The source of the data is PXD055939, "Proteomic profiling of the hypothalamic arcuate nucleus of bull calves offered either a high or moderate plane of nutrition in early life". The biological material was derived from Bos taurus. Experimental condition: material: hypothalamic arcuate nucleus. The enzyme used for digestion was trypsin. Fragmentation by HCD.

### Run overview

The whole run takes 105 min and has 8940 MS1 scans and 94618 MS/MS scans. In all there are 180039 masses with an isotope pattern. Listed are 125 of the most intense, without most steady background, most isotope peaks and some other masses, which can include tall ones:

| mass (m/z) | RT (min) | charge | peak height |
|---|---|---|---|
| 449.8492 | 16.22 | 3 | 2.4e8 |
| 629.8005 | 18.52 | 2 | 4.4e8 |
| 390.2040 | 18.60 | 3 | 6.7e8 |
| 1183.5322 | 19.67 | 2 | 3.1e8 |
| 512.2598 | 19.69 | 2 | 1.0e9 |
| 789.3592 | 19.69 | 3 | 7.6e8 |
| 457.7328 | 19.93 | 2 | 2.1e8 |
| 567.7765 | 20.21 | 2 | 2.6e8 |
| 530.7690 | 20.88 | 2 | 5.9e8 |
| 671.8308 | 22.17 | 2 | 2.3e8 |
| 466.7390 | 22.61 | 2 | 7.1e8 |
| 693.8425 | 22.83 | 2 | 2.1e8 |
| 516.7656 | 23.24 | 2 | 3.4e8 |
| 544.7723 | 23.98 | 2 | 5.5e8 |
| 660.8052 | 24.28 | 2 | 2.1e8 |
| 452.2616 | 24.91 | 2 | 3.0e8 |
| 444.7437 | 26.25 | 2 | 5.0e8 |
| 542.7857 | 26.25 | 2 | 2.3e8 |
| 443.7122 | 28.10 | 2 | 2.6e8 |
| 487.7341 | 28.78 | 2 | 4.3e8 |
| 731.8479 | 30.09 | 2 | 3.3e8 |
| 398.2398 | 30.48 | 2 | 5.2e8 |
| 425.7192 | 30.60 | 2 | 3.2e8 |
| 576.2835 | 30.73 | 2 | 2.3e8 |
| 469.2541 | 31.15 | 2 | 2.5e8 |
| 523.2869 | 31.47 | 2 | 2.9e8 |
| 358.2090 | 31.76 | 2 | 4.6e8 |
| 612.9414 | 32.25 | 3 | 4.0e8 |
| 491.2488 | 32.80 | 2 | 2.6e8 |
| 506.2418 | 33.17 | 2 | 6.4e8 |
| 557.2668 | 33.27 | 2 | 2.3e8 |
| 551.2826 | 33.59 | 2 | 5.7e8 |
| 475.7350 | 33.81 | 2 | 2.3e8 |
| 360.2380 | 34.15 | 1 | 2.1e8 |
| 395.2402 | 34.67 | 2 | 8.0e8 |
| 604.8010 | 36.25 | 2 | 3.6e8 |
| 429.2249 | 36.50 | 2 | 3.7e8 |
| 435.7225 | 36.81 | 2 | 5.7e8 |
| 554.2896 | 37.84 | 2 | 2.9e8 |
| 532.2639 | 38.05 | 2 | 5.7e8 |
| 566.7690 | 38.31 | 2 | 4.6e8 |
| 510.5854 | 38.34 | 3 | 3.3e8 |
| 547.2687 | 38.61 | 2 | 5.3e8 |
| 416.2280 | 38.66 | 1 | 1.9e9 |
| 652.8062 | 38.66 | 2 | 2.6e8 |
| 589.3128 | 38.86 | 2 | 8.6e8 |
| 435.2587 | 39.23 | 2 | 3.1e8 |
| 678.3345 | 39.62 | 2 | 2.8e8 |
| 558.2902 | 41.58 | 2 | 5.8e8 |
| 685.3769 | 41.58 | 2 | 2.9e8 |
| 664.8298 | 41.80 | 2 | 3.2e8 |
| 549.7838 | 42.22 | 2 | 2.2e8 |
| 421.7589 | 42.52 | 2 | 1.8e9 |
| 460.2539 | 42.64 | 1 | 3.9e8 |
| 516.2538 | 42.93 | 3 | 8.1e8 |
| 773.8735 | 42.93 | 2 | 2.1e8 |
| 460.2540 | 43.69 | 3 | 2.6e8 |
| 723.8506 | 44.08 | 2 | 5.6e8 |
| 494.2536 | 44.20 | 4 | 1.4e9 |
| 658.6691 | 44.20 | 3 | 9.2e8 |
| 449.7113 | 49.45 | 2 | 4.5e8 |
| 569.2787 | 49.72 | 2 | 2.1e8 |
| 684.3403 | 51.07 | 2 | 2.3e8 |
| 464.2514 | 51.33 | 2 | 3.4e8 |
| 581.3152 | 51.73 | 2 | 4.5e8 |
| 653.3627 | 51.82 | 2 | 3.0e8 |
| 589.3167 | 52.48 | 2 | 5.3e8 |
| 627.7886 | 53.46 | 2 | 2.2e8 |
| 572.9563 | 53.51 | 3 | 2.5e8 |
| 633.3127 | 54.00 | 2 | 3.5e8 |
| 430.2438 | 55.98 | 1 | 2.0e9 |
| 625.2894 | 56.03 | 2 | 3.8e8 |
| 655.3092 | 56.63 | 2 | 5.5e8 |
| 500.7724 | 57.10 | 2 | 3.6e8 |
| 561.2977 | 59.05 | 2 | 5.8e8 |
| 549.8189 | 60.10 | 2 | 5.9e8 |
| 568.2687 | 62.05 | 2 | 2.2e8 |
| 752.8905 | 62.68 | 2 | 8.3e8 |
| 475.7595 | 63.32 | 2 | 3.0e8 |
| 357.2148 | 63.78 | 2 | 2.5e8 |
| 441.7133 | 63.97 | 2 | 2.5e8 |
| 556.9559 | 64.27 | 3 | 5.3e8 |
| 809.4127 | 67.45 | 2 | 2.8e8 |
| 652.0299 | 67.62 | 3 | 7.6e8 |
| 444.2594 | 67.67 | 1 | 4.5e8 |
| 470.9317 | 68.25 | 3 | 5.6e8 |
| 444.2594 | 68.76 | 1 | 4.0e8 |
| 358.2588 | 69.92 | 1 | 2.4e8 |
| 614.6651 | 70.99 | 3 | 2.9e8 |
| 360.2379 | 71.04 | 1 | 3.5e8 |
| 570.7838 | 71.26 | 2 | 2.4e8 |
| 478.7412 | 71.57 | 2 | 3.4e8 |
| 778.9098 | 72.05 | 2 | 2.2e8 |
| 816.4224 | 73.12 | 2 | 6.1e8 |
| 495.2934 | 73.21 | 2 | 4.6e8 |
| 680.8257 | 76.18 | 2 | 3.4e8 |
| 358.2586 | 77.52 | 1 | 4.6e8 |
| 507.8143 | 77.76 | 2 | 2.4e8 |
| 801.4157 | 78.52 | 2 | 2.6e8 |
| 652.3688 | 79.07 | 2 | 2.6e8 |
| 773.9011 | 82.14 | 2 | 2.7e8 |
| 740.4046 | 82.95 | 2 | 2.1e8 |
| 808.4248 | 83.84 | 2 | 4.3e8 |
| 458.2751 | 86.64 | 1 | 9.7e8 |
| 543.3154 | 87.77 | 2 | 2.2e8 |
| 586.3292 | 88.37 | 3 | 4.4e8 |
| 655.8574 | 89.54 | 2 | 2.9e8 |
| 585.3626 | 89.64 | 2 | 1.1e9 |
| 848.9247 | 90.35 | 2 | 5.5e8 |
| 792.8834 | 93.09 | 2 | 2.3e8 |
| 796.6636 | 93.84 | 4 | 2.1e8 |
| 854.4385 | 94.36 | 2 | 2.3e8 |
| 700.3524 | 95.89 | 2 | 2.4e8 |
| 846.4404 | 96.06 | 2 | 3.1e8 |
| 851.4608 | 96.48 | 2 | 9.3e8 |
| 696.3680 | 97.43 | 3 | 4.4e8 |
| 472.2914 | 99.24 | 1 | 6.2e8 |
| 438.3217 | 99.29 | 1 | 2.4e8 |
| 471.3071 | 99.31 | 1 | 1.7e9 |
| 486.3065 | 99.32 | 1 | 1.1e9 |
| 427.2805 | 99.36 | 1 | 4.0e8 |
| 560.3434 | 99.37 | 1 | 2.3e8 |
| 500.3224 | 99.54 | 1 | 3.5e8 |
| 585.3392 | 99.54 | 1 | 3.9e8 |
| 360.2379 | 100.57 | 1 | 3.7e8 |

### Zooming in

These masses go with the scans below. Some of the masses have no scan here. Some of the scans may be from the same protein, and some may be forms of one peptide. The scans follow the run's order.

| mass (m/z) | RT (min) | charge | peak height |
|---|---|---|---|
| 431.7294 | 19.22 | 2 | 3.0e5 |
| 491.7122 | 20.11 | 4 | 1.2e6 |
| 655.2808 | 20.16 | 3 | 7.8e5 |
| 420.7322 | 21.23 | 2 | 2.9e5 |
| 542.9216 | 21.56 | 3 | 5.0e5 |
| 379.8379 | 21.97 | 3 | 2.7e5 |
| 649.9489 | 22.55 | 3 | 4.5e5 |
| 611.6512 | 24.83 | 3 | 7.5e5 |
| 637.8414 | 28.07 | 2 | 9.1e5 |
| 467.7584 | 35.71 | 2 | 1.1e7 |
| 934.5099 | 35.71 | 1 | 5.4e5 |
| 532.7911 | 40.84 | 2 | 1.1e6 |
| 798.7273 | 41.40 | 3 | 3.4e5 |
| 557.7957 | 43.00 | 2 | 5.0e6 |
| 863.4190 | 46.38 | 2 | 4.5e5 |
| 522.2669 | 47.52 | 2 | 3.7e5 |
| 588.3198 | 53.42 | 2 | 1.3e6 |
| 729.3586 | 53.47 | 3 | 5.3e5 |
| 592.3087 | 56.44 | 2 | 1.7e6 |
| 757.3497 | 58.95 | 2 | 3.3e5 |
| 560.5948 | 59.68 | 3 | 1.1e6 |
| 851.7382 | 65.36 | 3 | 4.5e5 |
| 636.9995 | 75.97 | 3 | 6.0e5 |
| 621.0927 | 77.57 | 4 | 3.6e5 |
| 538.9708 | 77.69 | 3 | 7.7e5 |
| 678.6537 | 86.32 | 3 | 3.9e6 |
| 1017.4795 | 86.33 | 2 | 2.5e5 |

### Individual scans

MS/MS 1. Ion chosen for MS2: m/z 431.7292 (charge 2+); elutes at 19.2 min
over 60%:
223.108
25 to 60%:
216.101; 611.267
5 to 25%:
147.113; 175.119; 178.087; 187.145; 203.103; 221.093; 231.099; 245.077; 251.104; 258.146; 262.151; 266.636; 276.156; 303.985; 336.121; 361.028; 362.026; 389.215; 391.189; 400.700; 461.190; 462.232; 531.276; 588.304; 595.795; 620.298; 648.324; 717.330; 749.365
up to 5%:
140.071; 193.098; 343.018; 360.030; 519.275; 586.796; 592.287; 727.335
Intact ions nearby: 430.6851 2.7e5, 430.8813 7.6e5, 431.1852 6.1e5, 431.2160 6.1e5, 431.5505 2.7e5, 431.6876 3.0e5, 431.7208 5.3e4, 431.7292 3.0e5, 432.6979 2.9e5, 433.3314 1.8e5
Interpreted peaks: 147.113 [y1], 187.145 [a2], 258.146 [y2-H2O], 276.156 [y2], 519.275 [y5], 648.324 [y6], 749.365 [y7]
Peptide: LTESVGEK
Confidence in the match: high
Other possibilities: n/a

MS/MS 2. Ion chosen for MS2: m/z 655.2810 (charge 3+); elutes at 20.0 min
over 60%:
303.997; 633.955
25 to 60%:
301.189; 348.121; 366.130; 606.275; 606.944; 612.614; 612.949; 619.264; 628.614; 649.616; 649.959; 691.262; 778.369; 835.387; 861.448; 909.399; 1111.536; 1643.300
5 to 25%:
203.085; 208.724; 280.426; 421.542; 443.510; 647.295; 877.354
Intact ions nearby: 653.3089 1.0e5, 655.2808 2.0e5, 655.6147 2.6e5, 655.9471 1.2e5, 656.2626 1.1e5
Interpreted peaks: 649.616 [precursor-NH3+++], 778.369 [y13++], 835.387 [y14++], 861.448 [y7], 1111.536 [y9]
Peptide: M[Oxidation]M[Oxidation]NGSHYSYSENRVEK
Confidence in the match: high
Other possibilities: n/a

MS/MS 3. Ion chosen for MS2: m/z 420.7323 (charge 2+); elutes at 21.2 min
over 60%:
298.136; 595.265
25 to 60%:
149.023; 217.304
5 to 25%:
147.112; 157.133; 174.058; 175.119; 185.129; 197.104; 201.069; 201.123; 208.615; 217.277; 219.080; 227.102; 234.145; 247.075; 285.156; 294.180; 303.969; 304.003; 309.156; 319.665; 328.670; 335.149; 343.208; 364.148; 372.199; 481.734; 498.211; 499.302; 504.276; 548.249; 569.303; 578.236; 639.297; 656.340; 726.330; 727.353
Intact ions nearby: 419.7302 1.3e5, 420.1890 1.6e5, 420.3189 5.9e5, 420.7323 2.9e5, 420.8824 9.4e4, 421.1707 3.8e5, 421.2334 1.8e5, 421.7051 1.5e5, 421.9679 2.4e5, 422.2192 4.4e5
Interpreted peaks: 157.133 [a2], 175.119 [y1], 185.129 [b2], 285.156 [y5++], 319.665 [y6-H2O++], 328.670 [y6++], 343.208 [y3], 569.303 [y5], 656.340 [y6]
Peptide: LASPEPAR
Confidence in the match: very high
Other possibilities: n/a

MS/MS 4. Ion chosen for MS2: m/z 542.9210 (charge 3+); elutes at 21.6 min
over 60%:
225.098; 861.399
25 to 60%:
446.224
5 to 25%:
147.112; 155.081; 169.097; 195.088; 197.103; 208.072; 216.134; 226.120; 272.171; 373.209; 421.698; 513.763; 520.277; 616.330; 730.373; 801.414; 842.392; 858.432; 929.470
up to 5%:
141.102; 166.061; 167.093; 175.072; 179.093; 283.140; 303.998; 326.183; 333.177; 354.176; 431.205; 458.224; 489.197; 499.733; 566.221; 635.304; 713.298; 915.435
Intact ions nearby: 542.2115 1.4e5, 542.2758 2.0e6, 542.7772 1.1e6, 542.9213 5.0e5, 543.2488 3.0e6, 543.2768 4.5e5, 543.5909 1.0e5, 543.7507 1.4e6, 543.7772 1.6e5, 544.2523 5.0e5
Interpreted peaks: 147.112 [y1], 175.072 [a2], 373.209 [y3], 421.698 [y7++], 842.392 [y7]
Peptide: DSEEKPVPEENPEK
Confidence in the match: low
Other possibilities: n/a
Another precursor seems to contribute: SHPEDFPEK, 2+, precursor 543.25. Ions: 225.098 [b2], 520.277 [y4], 566.221 [b5], 635.304 [y5], 861.399 [y7]

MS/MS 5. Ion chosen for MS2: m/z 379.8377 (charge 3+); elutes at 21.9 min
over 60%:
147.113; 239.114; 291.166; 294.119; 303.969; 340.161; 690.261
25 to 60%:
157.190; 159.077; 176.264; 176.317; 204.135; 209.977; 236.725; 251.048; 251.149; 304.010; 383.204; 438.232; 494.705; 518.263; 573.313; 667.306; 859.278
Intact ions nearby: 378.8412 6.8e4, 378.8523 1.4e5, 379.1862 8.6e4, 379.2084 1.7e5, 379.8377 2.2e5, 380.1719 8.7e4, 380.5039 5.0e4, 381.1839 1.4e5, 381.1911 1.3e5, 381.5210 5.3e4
Interpreted peaks: 147.113 [y1], 204.135 [y2], 239.114 [b2], 291.166 [y3], 340.161 [b3], 438.232 [y4], 667.306 [y7]
Peptide: THTMGGDFSGK
Confidence in the match: very high
Other possibilities: n/a

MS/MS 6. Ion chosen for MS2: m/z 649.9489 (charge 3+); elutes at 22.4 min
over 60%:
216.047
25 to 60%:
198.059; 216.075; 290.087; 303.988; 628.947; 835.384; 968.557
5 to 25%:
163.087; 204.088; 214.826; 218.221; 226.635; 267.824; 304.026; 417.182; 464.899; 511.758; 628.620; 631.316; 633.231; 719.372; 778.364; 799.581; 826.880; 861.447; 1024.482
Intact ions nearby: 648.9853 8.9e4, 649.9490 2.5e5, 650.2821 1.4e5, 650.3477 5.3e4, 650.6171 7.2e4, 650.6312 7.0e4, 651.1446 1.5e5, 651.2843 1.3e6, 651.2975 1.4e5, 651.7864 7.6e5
Interpreted peaks: 628.620 [precursor-CH4SO+++], 778.364 [y13++], 826.880 [y14-NH3++], 835.384 [y14++], 861.447 [y7]
Peptide: MM[Oxidation]NGSHYSYSENRVEK
Confidence in the match: very low
Other possibilities: M[Oxidation]MNGSHYSYSENRVEK (very low)

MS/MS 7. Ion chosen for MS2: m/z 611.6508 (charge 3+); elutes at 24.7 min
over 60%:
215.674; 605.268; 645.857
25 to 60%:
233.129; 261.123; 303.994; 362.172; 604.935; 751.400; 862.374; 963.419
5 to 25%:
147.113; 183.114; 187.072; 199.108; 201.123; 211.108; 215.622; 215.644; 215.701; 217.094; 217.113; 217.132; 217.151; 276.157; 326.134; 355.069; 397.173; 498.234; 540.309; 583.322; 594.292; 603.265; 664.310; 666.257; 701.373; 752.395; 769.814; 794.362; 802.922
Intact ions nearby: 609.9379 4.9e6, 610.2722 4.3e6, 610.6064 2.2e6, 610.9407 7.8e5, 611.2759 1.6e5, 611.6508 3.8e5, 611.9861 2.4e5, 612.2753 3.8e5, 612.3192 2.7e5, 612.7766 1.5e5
Interpreted peaks: 147.113 [y1], 201.123 [a2], 211.108 [b2-H2O], 276.157 [y2], 326.134 [b3-H2O], 397.173 [b4-H2O], 645.857 [y12++], 701.373 [y13-NH3++], 751.400 [y7], 802.922 [y15++]
Peptide: EVDAQPVSQKPPPPSEK
Confidence in the match: high
Other possibilities: n/a

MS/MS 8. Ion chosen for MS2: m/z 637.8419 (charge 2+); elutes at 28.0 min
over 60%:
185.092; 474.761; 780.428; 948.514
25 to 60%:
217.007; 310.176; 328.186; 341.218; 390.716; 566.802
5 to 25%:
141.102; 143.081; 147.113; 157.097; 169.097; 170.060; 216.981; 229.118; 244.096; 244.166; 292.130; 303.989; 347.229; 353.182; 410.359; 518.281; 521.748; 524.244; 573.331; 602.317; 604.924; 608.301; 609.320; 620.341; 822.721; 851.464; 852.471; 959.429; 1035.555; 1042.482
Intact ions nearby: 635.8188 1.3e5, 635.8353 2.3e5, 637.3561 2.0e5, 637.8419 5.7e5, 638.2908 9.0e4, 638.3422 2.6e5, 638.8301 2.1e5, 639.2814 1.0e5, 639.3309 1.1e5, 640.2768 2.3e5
Interpreted peaks: 141.102 [AP-CO internal], 143.081 [b2], 147.113 [y1], 157.097 [PS-CO internal], 169.097 [AP internal], 185.092 [PS internal], 244.166 [y2], 341.218 [y3], 353.182 [APSP internal], 390.716 [y8++], 474.761 [y10++], 518.281 [y11++], 566.802 [y12++], 602.317 [y13++], 780.428 [y8], 851.464 [y9], 948.514 [y10], 1035.555 [y11]
Peptide: AAPSPAPAEAAPPK
Confidence in the match: very high
Other possibilities: n/a

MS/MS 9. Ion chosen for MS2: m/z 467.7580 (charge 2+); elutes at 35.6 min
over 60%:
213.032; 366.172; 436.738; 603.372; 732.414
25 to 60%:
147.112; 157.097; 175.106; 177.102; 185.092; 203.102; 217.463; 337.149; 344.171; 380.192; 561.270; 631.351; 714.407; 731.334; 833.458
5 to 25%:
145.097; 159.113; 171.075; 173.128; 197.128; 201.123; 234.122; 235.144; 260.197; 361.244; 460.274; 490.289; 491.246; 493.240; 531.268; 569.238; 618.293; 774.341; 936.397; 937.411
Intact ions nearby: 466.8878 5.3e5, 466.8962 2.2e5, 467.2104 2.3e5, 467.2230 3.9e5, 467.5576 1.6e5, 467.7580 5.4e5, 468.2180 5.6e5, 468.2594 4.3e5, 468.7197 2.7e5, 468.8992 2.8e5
Interpreted peaks: 147.112 [y1], 175.106 [a2], 185.092 [b2-H2O], 203.102 [b2], 260.197 [y2], 361.244 [y3], 490.289 [y4], 603.372 [y5], 714.407 [y6-H2O], 732.414 [y6], 833.458 [y7]
Peptide: TTELETLK
Confidence in the match: very high
Other possibilities: n/a

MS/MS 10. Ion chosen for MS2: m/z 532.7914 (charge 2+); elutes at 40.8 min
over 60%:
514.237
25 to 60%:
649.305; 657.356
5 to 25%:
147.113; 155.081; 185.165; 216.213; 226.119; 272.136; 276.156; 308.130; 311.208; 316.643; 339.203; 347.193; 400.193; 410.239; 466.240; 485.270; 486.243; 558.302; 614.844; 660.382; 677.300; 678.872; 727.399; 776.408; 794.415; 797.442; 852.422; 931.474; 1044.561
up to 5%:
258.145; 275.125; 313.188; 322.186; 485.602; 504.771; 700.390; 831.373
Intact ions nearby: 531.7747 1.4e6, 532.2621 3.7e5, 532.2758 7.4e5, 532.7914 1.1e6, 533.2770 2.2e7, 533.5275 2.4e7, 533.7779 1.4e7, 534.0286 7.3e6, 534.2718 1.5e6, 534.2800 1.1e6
Interpreted peaks: 185.165 [a2], 852.422 [y8]
Peptide: LVADAVAYSR
Confidence in the match: low
Other possibilities: LFRGDSLEK (very low)
Another precursor seems to contribute: RDQNYPGAIAIHHPNVAEK, 4+, precursor 533.28. Ions: 147.113 [y1], 272.136 [b2], 276.156 [y2], 347.193 [y3], 400.193 [b3], 514.237 [b4], 657.356 [y6], 677.300 [b5], 794.415 [y7], 831.373 [b7], 931.474 [y8], 1044.561 [y9]

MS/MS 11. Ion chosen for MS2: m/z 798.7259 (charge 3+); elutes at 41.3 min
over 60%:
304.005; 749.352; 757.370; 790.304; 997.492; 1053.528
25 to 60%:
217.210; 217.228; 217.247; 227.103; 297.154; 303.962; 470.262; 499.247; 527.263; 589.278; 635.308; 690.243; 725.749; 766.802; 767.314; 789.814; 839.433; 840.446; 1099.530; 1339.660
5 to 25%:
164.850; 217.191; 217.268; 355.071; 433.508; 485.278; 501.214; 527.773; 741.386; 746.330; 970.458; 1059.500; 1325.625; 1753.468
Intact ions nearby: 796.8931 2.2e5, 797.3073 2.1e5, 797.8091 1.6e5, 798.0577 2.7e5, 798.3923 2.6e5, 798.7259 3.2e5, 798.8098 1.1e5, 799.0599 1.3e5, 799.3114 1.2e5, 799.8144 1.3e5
Interpreted peaks: 470.262 [y4], 499.247 [y10++], 741.386 [b7], 840.446 [b8], 997.492 [y10], 1099.530 [b11], 1325.625 [b13]
Peptide: ELRAEAAVSGDPEAPGSNTAPEPK selected as M+1
Confidence in the match: high
Other possibilities: n/a

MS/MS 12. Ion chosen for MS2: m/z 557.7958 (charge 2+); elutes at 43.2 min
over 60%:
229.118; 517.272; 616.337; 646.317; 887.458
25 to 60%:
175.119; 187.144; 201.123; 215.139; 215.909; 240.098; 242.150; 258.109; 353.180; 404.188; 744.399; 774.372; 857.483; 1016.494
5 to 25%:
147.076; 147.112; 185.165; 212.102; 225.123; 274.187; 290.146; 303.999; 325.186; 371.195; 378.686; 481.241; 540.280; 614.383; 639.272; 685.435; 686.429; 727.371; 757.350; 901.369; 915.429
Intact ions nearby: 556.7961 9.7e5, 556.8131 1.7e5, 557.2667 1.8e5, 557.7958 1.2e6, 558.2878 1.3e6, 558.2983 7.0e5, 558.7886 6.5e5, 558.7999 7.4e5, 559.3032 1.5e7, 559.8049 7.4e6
Interpreted peaks: 175.119 [y1], 240.098 [b2-H2O], 258.109 [b2], 290.146 [y2], 353.180 [b3-H2O], 371.195 [b3], 404.188 [y3], 481.241 [b4-H2O], 517.272 [y4], 616.337 [y5], 727.371 [y6-NH3], 744.399 [y6], 857.483 [y7]
Peptide: EQLQVLNDR
Confidence in the match: very high
Other possibilities: n/a

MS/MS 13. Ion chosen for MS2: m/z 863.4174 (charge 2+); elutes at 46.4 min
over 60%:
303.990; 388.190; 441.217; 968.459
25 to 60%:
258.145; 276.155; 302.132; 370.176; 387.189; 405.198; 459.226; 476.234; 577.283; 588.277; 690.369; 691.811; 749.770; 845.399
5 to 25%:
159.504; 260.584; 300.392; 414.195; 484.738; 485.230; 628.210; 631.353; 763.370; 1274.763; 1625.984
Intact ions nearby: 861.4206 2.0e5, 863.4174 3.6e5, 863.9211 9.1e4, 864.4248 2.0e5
Interpreted peaks: no assignments
Peptide: no confident match

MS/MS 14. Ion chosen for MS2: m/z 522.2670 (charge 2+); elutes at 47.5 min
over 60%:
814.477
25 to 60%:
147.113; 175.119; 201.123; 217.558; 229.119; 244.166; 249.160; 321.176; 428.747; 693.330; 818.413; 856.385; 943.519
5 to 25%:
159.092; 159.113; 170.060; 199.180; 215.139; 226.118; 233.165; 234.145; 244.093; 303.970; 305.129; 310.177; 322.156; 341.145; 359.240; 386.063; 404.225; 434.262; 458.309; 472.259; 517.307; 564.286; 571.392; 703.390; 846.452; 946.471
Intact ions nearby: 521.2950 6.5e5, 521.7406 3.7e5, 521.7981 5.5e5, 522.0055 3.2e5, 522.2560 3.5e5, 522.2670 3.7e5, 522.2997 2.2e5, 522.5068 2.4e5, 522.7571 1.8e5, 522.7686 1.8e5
Interpreted peaks: 159.092 [W immonium], 175.119 [y1], 226.118 [b2], 341.145 [b3], 404.225 [y4], 517.307 [y5], 703.390 [y6], 818.413 [y7], 946.471 [y8]
Peptide: PQDWISAAR
Confidence in the match: very high
Other possibilities: n/a

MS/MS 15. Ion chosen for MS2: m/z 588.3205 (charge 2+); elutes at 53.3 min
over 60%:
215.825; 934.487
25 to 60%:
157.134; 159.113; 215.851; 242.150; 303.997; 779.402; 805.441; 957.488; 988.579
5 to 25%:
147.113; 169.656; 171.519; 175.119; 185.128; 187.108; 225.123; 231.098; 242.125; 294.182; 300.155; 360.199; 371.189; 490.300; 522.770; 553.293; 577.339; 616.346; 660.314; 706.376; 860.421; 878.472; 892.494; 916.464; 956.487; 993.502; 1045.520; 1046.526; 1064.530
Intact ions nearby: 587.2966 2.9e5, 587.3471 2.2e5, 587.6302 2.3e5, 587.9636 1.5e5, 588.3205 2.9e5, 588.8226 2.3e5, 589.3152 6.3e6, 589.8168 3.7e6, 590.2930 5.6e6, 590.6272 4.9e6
Interpreted peaks: 147.113 [y1], 225.123 [b2-NH3], 242.150 [b2], 294.182 [y2], 371.189 [b3], 490.300 [y4], 522.770 [y9-H2O++], 577.339 [y5], 706.376 [y6], 805.441 [y7], 916.464 [y8-H2O], 934.487 [y8], 1045.520 [y9-NH3]
Peptide: IQEVESPVFK
Confidence in the match: very high
Other possibilities: n/a
Another precursor seems to contribute: LADVYQAELR, 2+, precursor 589.31. Ions: 175.119 [y1], 185.128 [b2], 300.155 [b3], 616.346 [y5], 779.402 [y6], 878.472 [y7], 993.502 [y8], 1064.530 [y9]

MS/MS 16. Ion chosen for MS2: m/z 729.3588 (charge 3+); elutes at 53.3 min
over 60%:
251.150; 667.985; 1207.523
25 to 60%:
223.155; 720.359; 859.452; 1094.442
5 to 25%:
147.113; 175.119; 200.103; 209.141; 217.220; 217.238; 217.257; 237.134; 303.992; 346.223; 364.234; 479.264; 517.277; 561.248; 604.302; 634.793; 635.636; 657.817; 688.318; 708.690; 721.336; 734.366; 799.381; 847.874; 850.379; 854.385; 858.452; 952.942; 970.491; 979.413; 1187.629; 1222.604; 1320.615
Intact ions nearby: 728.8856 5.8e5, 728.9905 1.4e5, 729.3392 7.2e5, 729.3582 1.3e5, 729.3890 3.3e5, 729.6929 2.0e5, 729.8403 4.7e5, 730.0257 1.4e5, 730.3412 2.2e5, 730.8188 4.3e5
Interpreted peaks: 147.113 [y1], 634.793 [y11++], 635.636 [y17+++], 667.985 [y18+++], 688.318 [y6], 847.874 [y15++], 952.942 [y17++]
Peptide: LAPPLAEPEPPRDDPADEEK
Confidence in the match: high
Other possibilities: n/a
Another precursor seems to contribute: HLIDEMDLNSDR, 2+, precursor 729.34. Ions: 175.119 [y1], 251.150 [b2], 364.234 [b3], 479.264 [b4], 850.379 [y7], 979.413 [y8], 1094.442 [y9], 1207.523 [y10], 1320.615 [y11]

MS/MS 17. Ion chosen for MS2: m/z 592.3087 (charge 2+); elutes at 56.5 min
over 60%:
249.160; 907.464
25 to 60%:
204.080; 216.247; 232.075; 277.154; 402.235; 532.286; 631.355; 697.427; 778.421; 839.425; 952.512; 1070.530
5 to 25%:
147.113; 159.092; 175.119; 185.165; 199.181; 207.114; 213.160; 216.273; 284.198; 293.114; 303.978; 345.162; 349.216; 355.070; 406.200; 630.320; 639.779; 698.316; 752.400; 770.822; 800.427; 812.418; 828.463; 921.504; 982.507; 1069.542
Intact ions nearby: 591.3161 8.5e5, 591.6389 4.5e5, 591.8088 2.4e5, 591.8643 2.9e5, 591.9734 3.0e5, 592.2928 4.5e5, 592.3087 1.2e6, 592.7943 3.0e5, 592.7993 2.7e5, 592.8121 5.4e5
Interpreted peaks: 175.119 [y1], 249.160 [a2], 277.154 [b2], 406.200 [b3], 532.286 [y5], 631.355 [y6], 778.421 [y7], 907.464 [y8], 1070.530 [y9]
Peptide: IYEFVNSGVR
Confidence in the match: very high
Other possibilities: n/a

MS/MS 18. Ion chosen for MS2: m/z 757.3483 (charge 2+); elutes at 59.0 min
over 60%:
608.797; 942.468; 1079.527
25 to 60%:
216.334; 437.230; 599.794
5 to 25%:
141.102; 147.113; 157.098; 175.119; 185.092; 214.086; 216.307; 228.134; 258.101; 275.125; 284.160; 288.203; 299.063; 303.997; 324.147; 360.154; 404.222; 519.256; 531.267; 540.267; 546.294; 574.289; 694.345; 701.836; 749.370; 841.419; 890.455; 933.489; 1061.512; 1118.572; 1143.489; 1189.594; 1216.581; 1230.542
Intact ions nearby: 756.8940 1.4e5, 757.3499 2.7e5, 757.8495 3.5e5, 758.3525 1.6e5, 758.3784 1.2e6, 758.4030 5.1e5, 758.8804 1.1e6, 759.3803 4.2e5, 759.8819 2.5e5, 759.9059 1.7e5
Interpreted peaks: 157.098 [a2], 175.119 [y1], 185.092 [b2], 284.160 [b3], 404.222 [y4], 519.256 [y5], 1143.489 [y11], 1230.542 [y12]
Peptide: SPVSN[Deamidated]GTFGFDGTAR
Confidence in the match: moderate
Other possibilities: n/a

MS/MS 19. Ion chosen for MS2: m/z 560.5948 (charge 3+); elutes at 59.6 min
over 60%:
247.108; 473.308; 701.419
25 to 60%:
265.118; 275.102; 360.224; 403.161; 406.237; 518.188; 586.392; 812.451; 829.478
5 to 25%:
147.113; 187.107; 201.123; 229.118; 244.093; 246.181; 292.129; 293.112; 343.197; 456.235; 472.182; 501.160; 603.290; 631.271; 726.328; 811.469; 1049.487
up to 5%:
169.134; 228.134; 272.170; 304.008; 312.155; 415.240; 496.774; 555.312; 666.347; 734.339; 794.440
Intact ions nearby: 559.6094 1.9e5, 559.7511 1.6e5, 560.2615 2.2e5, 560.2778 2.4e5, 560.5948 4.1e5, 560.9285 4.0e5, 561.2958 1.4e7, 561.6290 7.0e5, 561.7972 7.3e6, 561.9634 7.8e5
Interpreted peaks: 201.123 [a2], 229.118 [b2], 603.290 [y4], 726.328 [y12++], 734.339 [y5], 1049.487 [y8]
Peptide: VESTDVSDLMHQYR
Confidence in the match: high
Other possibilities: n/a
Another precursor seems to contribute: EYQDLLNVK, 2+, precursor 561.30. Ions: 147.113 [y1], 246.181 [y2], 293.112 [b2], 360.224 [y3], 473.308 [y4], 586.392 [y5], 701.419 [y6], 829.478 [y7]

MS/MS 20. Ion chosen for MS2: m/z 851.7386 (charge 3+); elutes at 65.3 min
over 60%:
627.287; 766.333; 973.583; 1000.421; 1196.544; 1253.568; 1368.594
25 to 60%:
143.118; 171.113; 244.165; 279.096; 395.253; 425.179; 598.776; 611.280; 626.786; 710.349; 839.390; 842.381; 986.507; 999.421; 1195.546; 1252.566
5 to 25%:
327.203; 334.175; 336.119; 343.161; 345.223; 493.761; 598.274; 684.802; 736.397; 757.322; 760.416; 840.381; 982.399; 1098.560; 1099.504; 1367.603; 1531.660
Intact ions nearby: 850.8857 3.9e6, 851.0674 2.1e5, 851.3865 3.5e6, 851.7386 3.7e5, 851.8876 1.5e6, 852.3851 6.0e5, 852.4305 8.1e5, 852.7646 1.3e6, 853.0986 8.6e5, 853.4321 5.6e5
Interpreted peaks: 345.223 [y3], 493.761 [y9++], 760.416 [y7], 986.507 [y9]
Peptide: GAGTTSSTDSLDTLSNGPEGC[Carbamidomethyl]VVVAR selected as M+2
Confidence in the match: low
Other possibilities: n/a

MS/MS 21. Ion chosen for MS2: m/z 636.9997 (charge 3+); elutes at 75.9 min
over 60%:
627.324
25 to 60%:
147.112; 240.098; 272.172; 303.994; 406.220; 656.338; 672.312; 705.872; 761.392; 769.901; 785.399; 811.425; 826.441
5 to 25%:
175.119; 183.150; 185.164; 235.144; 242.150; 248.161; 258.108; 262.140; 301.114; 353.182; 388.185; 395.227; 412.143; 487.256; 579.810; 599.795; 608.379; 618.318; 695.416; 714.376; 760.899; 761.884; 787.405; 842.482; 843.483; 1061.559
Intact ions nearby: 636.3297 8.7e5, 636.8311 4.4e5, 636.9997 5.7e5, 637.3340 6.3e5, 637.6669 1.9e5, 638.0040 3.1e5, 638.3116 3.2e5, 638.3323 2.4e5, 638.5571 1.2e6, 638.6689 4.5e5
Interpreted peaks: 147.112 [y1], 240.098 [b2-H2O], 258.108 [b2], 262.140 [y2], 353.182 [b3-H2O], 599.795 [y10++], 656.338 [y11++], 705.872 [y12++], 760.899 [y13-H2O++], 761.392 [y13-NH3++], 769.901 [y13++], 826.441 [y14++]
Peptide: EQLQVLNDRFAGYIDK
Confidence in the match: high
Other possibilities: n/a

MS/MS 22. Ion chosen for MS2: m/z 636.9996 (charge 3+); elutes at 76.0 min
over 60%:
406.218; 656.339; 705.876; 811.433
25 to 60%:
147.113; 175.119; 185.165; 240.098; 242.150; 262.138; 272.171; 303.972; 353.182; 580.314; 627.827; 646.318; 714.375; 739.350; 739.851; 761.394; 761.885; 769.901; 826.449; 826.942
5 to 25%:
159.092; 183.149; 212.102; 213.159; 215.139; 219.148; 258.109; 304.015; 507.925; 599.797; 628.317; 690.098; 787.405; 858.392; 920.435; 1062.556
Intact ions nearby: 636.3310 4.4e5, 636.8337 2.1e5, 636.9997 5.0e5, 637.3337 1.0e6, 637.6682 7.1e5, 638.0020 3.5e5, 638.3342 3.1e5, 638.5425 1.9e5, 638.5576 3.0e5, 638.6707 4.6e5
The same precursor as scan 21 and at about the same time. Recurring here: that scan's b2, y1, y2, y10++, y11++, y12++, y13++ and y14++.
Interpreted peaks: 147.113 [y1], 185.165 [VL-CO internal], 213.159 [VL internal], 240.098 [b2-H2O], 242.150 [QL internal], 258.109 [b2], 262.138 [y2], 353.182 [b3-H2O], 580.314 [b5-H2O], 599.797 [y10++], 656.339 [y11++], 705.876 [y12++], 761.394 [y13-NH3++], 769.901 [y13++], 826.449 [y14++]
Peptide: EQLQVLNDRFAGYIDK
Confidence in the match: high
Other possibilities: n/a

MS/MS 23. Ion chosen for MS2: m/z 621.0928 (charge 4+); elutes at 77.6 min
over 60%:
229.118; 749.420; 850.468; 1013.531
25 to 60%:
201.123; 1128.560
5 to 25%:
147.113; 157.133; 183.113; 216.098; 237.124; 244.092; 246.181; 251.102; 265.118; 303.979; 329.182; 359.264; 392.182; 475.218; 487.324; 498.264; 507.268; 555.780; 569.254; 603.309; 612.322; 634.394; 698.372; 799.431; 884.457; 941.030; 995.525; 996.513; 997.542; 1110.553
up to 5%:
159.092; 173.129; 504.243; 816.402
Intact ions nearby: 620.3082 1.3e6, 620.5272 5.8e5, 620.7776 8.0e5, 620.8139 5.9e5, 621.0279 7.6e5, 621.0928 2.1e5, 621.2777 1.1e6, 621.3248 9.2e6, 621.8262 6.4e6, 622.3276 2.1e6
Interpreted peaks: no assignments
Peptide: unidentified
Part of the spectrum fits: LDYTDFQIVK, 2+, precursor 621.33. Ions: 147.113 [y1], 229.118 [b2], 246.181 [y2], 359.264 [y3], 392.182 [b3], 487.324 [y4], 634.394 [y5], 749.420 [y6], 850.468 [y7], 1013.531 [y8], 1128.560 [y9]

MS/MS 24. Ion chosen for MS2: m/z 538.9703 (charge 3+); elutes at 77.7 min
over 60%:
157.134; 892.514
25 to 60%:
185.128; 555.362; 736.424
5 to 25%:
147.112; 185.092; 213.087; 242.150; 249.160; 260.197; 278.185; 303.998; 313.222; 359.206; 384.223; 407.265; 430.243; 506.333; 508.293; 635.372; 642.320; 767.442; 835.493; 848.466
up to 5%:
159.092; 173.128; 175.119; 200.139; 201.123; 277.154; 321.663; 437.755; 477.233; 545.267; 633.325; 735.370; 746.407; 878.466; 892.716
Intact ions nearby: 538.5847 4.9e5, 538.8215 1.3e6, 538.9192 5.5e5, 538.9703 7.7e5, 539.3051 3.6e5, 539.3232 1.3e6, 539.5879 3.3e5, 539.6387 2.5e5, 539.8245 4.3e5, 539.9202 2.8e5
Interpreted peaks: 175.119 [y1], 278.185 [y5++], 384.223 [y7++], 555.362 [y5], 767.442 [y7], 848.466 [b9]
Peptide: GVPHSLSGLPDPLVAR
Confidence in the match: high
Other possibilities: n/a
Another precursor seems to contribute: ALGVTEVFIK, 2+, precursor 538.82. Ions: 147.112 [y1], 185.128 [b2], 242.150 [b3], 260.197 [y2], 407.265 [y3], 506.333 [y4], 635.372 [y5], 736.424 [y6], 835.493 [y7], 892.514 [y8]

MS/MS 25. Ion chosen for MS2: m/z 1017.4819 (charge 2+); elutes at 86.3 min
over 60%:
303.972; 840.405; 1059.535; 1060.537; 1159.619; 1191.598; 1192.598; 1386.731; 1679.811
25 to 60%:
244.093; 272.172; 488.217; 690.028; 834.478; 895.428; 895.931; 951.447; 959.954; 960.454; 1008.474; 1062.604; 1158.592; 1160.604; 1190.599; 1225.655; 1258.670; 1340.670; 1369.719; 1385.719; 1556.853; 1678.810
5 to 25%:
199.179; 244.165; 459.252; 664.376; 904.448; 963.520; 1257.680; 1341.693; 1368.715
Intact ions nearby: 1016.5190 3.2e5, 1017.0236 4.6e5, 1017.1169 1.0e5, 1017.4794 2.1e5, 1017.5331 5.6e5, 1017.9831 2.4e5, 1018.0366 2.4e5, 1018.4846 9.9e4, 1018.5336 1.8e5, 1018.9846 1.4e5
Interpreted peaks: 244.093 [b2], 664.376 [y5], 834.478 [y7], 895.931 [y15++], 951.447 [y16-NH3++], 959.954 [y16++], 960.454 [y16++ isotope], 963.520 [y8], 1008.474 [precursor-H2O++], 1062.604 [y9], 1225.655 [y10], 1340.670 [y11]
Peptide: DQGTYEDYVEGLRVFDK
Confidence in the match: high
Other possibilities: n/a

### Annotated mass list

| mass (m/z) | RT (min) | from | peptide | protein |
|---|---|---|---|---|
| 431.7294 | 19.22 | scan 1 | LTESVGEK | UBXN6 |
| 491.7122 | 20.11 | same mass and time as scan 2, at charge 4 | M[Oxidation]M[Oxidation]NGSHYSYSENRVEK | PARK7 |
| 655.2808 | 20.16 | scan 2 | M[Oxidation]M[Oxidation]NGSHYSYSENRVEK | PARK7 |
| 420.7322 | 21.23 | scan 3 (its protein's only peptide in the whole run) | LASPEPAR | DNAAF5 (rests on one peptide) |
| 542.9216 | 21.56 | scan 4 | DSEEKPVPEENPEK (uncertain) | STX18, if the peptide is right |
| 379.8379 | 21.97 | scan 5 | THTMGGDFSGK | KIF2A |
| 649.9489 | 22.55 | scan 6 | MM[Oxidation]NGSHYSYSENRVEK (only a guess) | PARK7, if the peptide is right |
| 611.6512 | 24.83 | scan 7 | EVDAQPVSQKPPPPSEK | BAG3 |
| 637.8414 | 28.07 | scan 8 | AAPSPAPAEAAPPK | BAG3 |
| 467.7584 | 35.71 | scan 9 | TTELETLK | NEFH |
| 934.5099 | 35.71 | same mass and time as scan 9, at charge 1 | TTELETLK | NEFH |
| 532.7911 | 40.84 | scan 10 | LVADAVAYSR (uncertain) | SLC20A2, if the peptide is right |
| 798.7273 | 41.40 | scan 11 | ELRAEAAVSGDPEAPGSNTAPEPK selected as M+1 | UBXN6 |
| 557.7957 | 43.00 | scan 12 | EQLQVLNDR | NEFH |
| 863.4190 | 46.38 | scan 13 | not assigned | - |
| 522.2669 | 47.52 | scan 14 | PQDWISAAR | EMC7 |
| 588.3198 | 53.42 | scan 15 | IQEVESPVFK | SLC20A2 |
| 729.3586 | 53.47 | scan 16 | LAPPLAEPEPPRDDPADEEK | SLC20A2 |
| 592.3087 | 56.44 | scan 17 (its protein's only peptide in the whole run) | IYEFVNSGVR | IRF3 (rests on one peptide) |
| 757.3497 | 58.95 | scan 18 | SPVSN[Deamidated]GTFGFDGTAR (uncertain) | SLC20A2, if the peptide is right |
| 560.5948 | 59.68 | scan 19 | VESTDVSDLMHQYR | PSMB8 |
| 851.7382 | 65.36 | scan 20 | GAGTTSSTDSLDTLSNGPEGC[Carbamidomethyl]VVVAR selected as M+2 (uncertain) | NEFH, if the peptide is right |
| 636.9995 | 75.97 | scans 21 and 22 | EQLQVLNDRFAGYIDK | NEFH |
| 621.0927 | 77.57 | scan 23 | not assigned | - |
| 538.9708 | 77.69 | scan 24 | GVPHSLSGLPDPLVAR | KIDINS220 |
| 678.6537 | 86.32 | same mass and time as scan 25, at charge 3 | DQGTYEDYVEGLRVFDK | MYL6 |
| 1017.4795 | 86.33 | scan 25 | DQGTYEDYVEGLRVFDK | MYL6 |

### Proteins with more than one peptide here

- Scans 1 and 11: 2 peptides of UBX domain-containing protein 6 (UBXN6, Q2KIJ6). These scans cover residues 23-30 and 86-109 of its 441 residues.
- Scans 7 and 8: 2 peptides of BAG family molecular chaperone regulator 3 (BAG3, F1MIU2). These scans cover residues 347-363 and 409-422 of its 585 residues.
- Scans 9, 12, 21 and 22: 3 peptides of Neurofilament heavy polypeptide (NEFH, A0AAA9TL86). These scans cover residues 94-109 and 322-329 of its 1069 residues. Scan 20 may belong here too.
- Scans 15 and 16: 2 peptides of Sodium-dependent phosphate transporter 2 (SLC20A2, A1A4I1). These scans cover residues 263-272 and 449-468 of its 645 residues. Scans 10 and 18 may belong here too.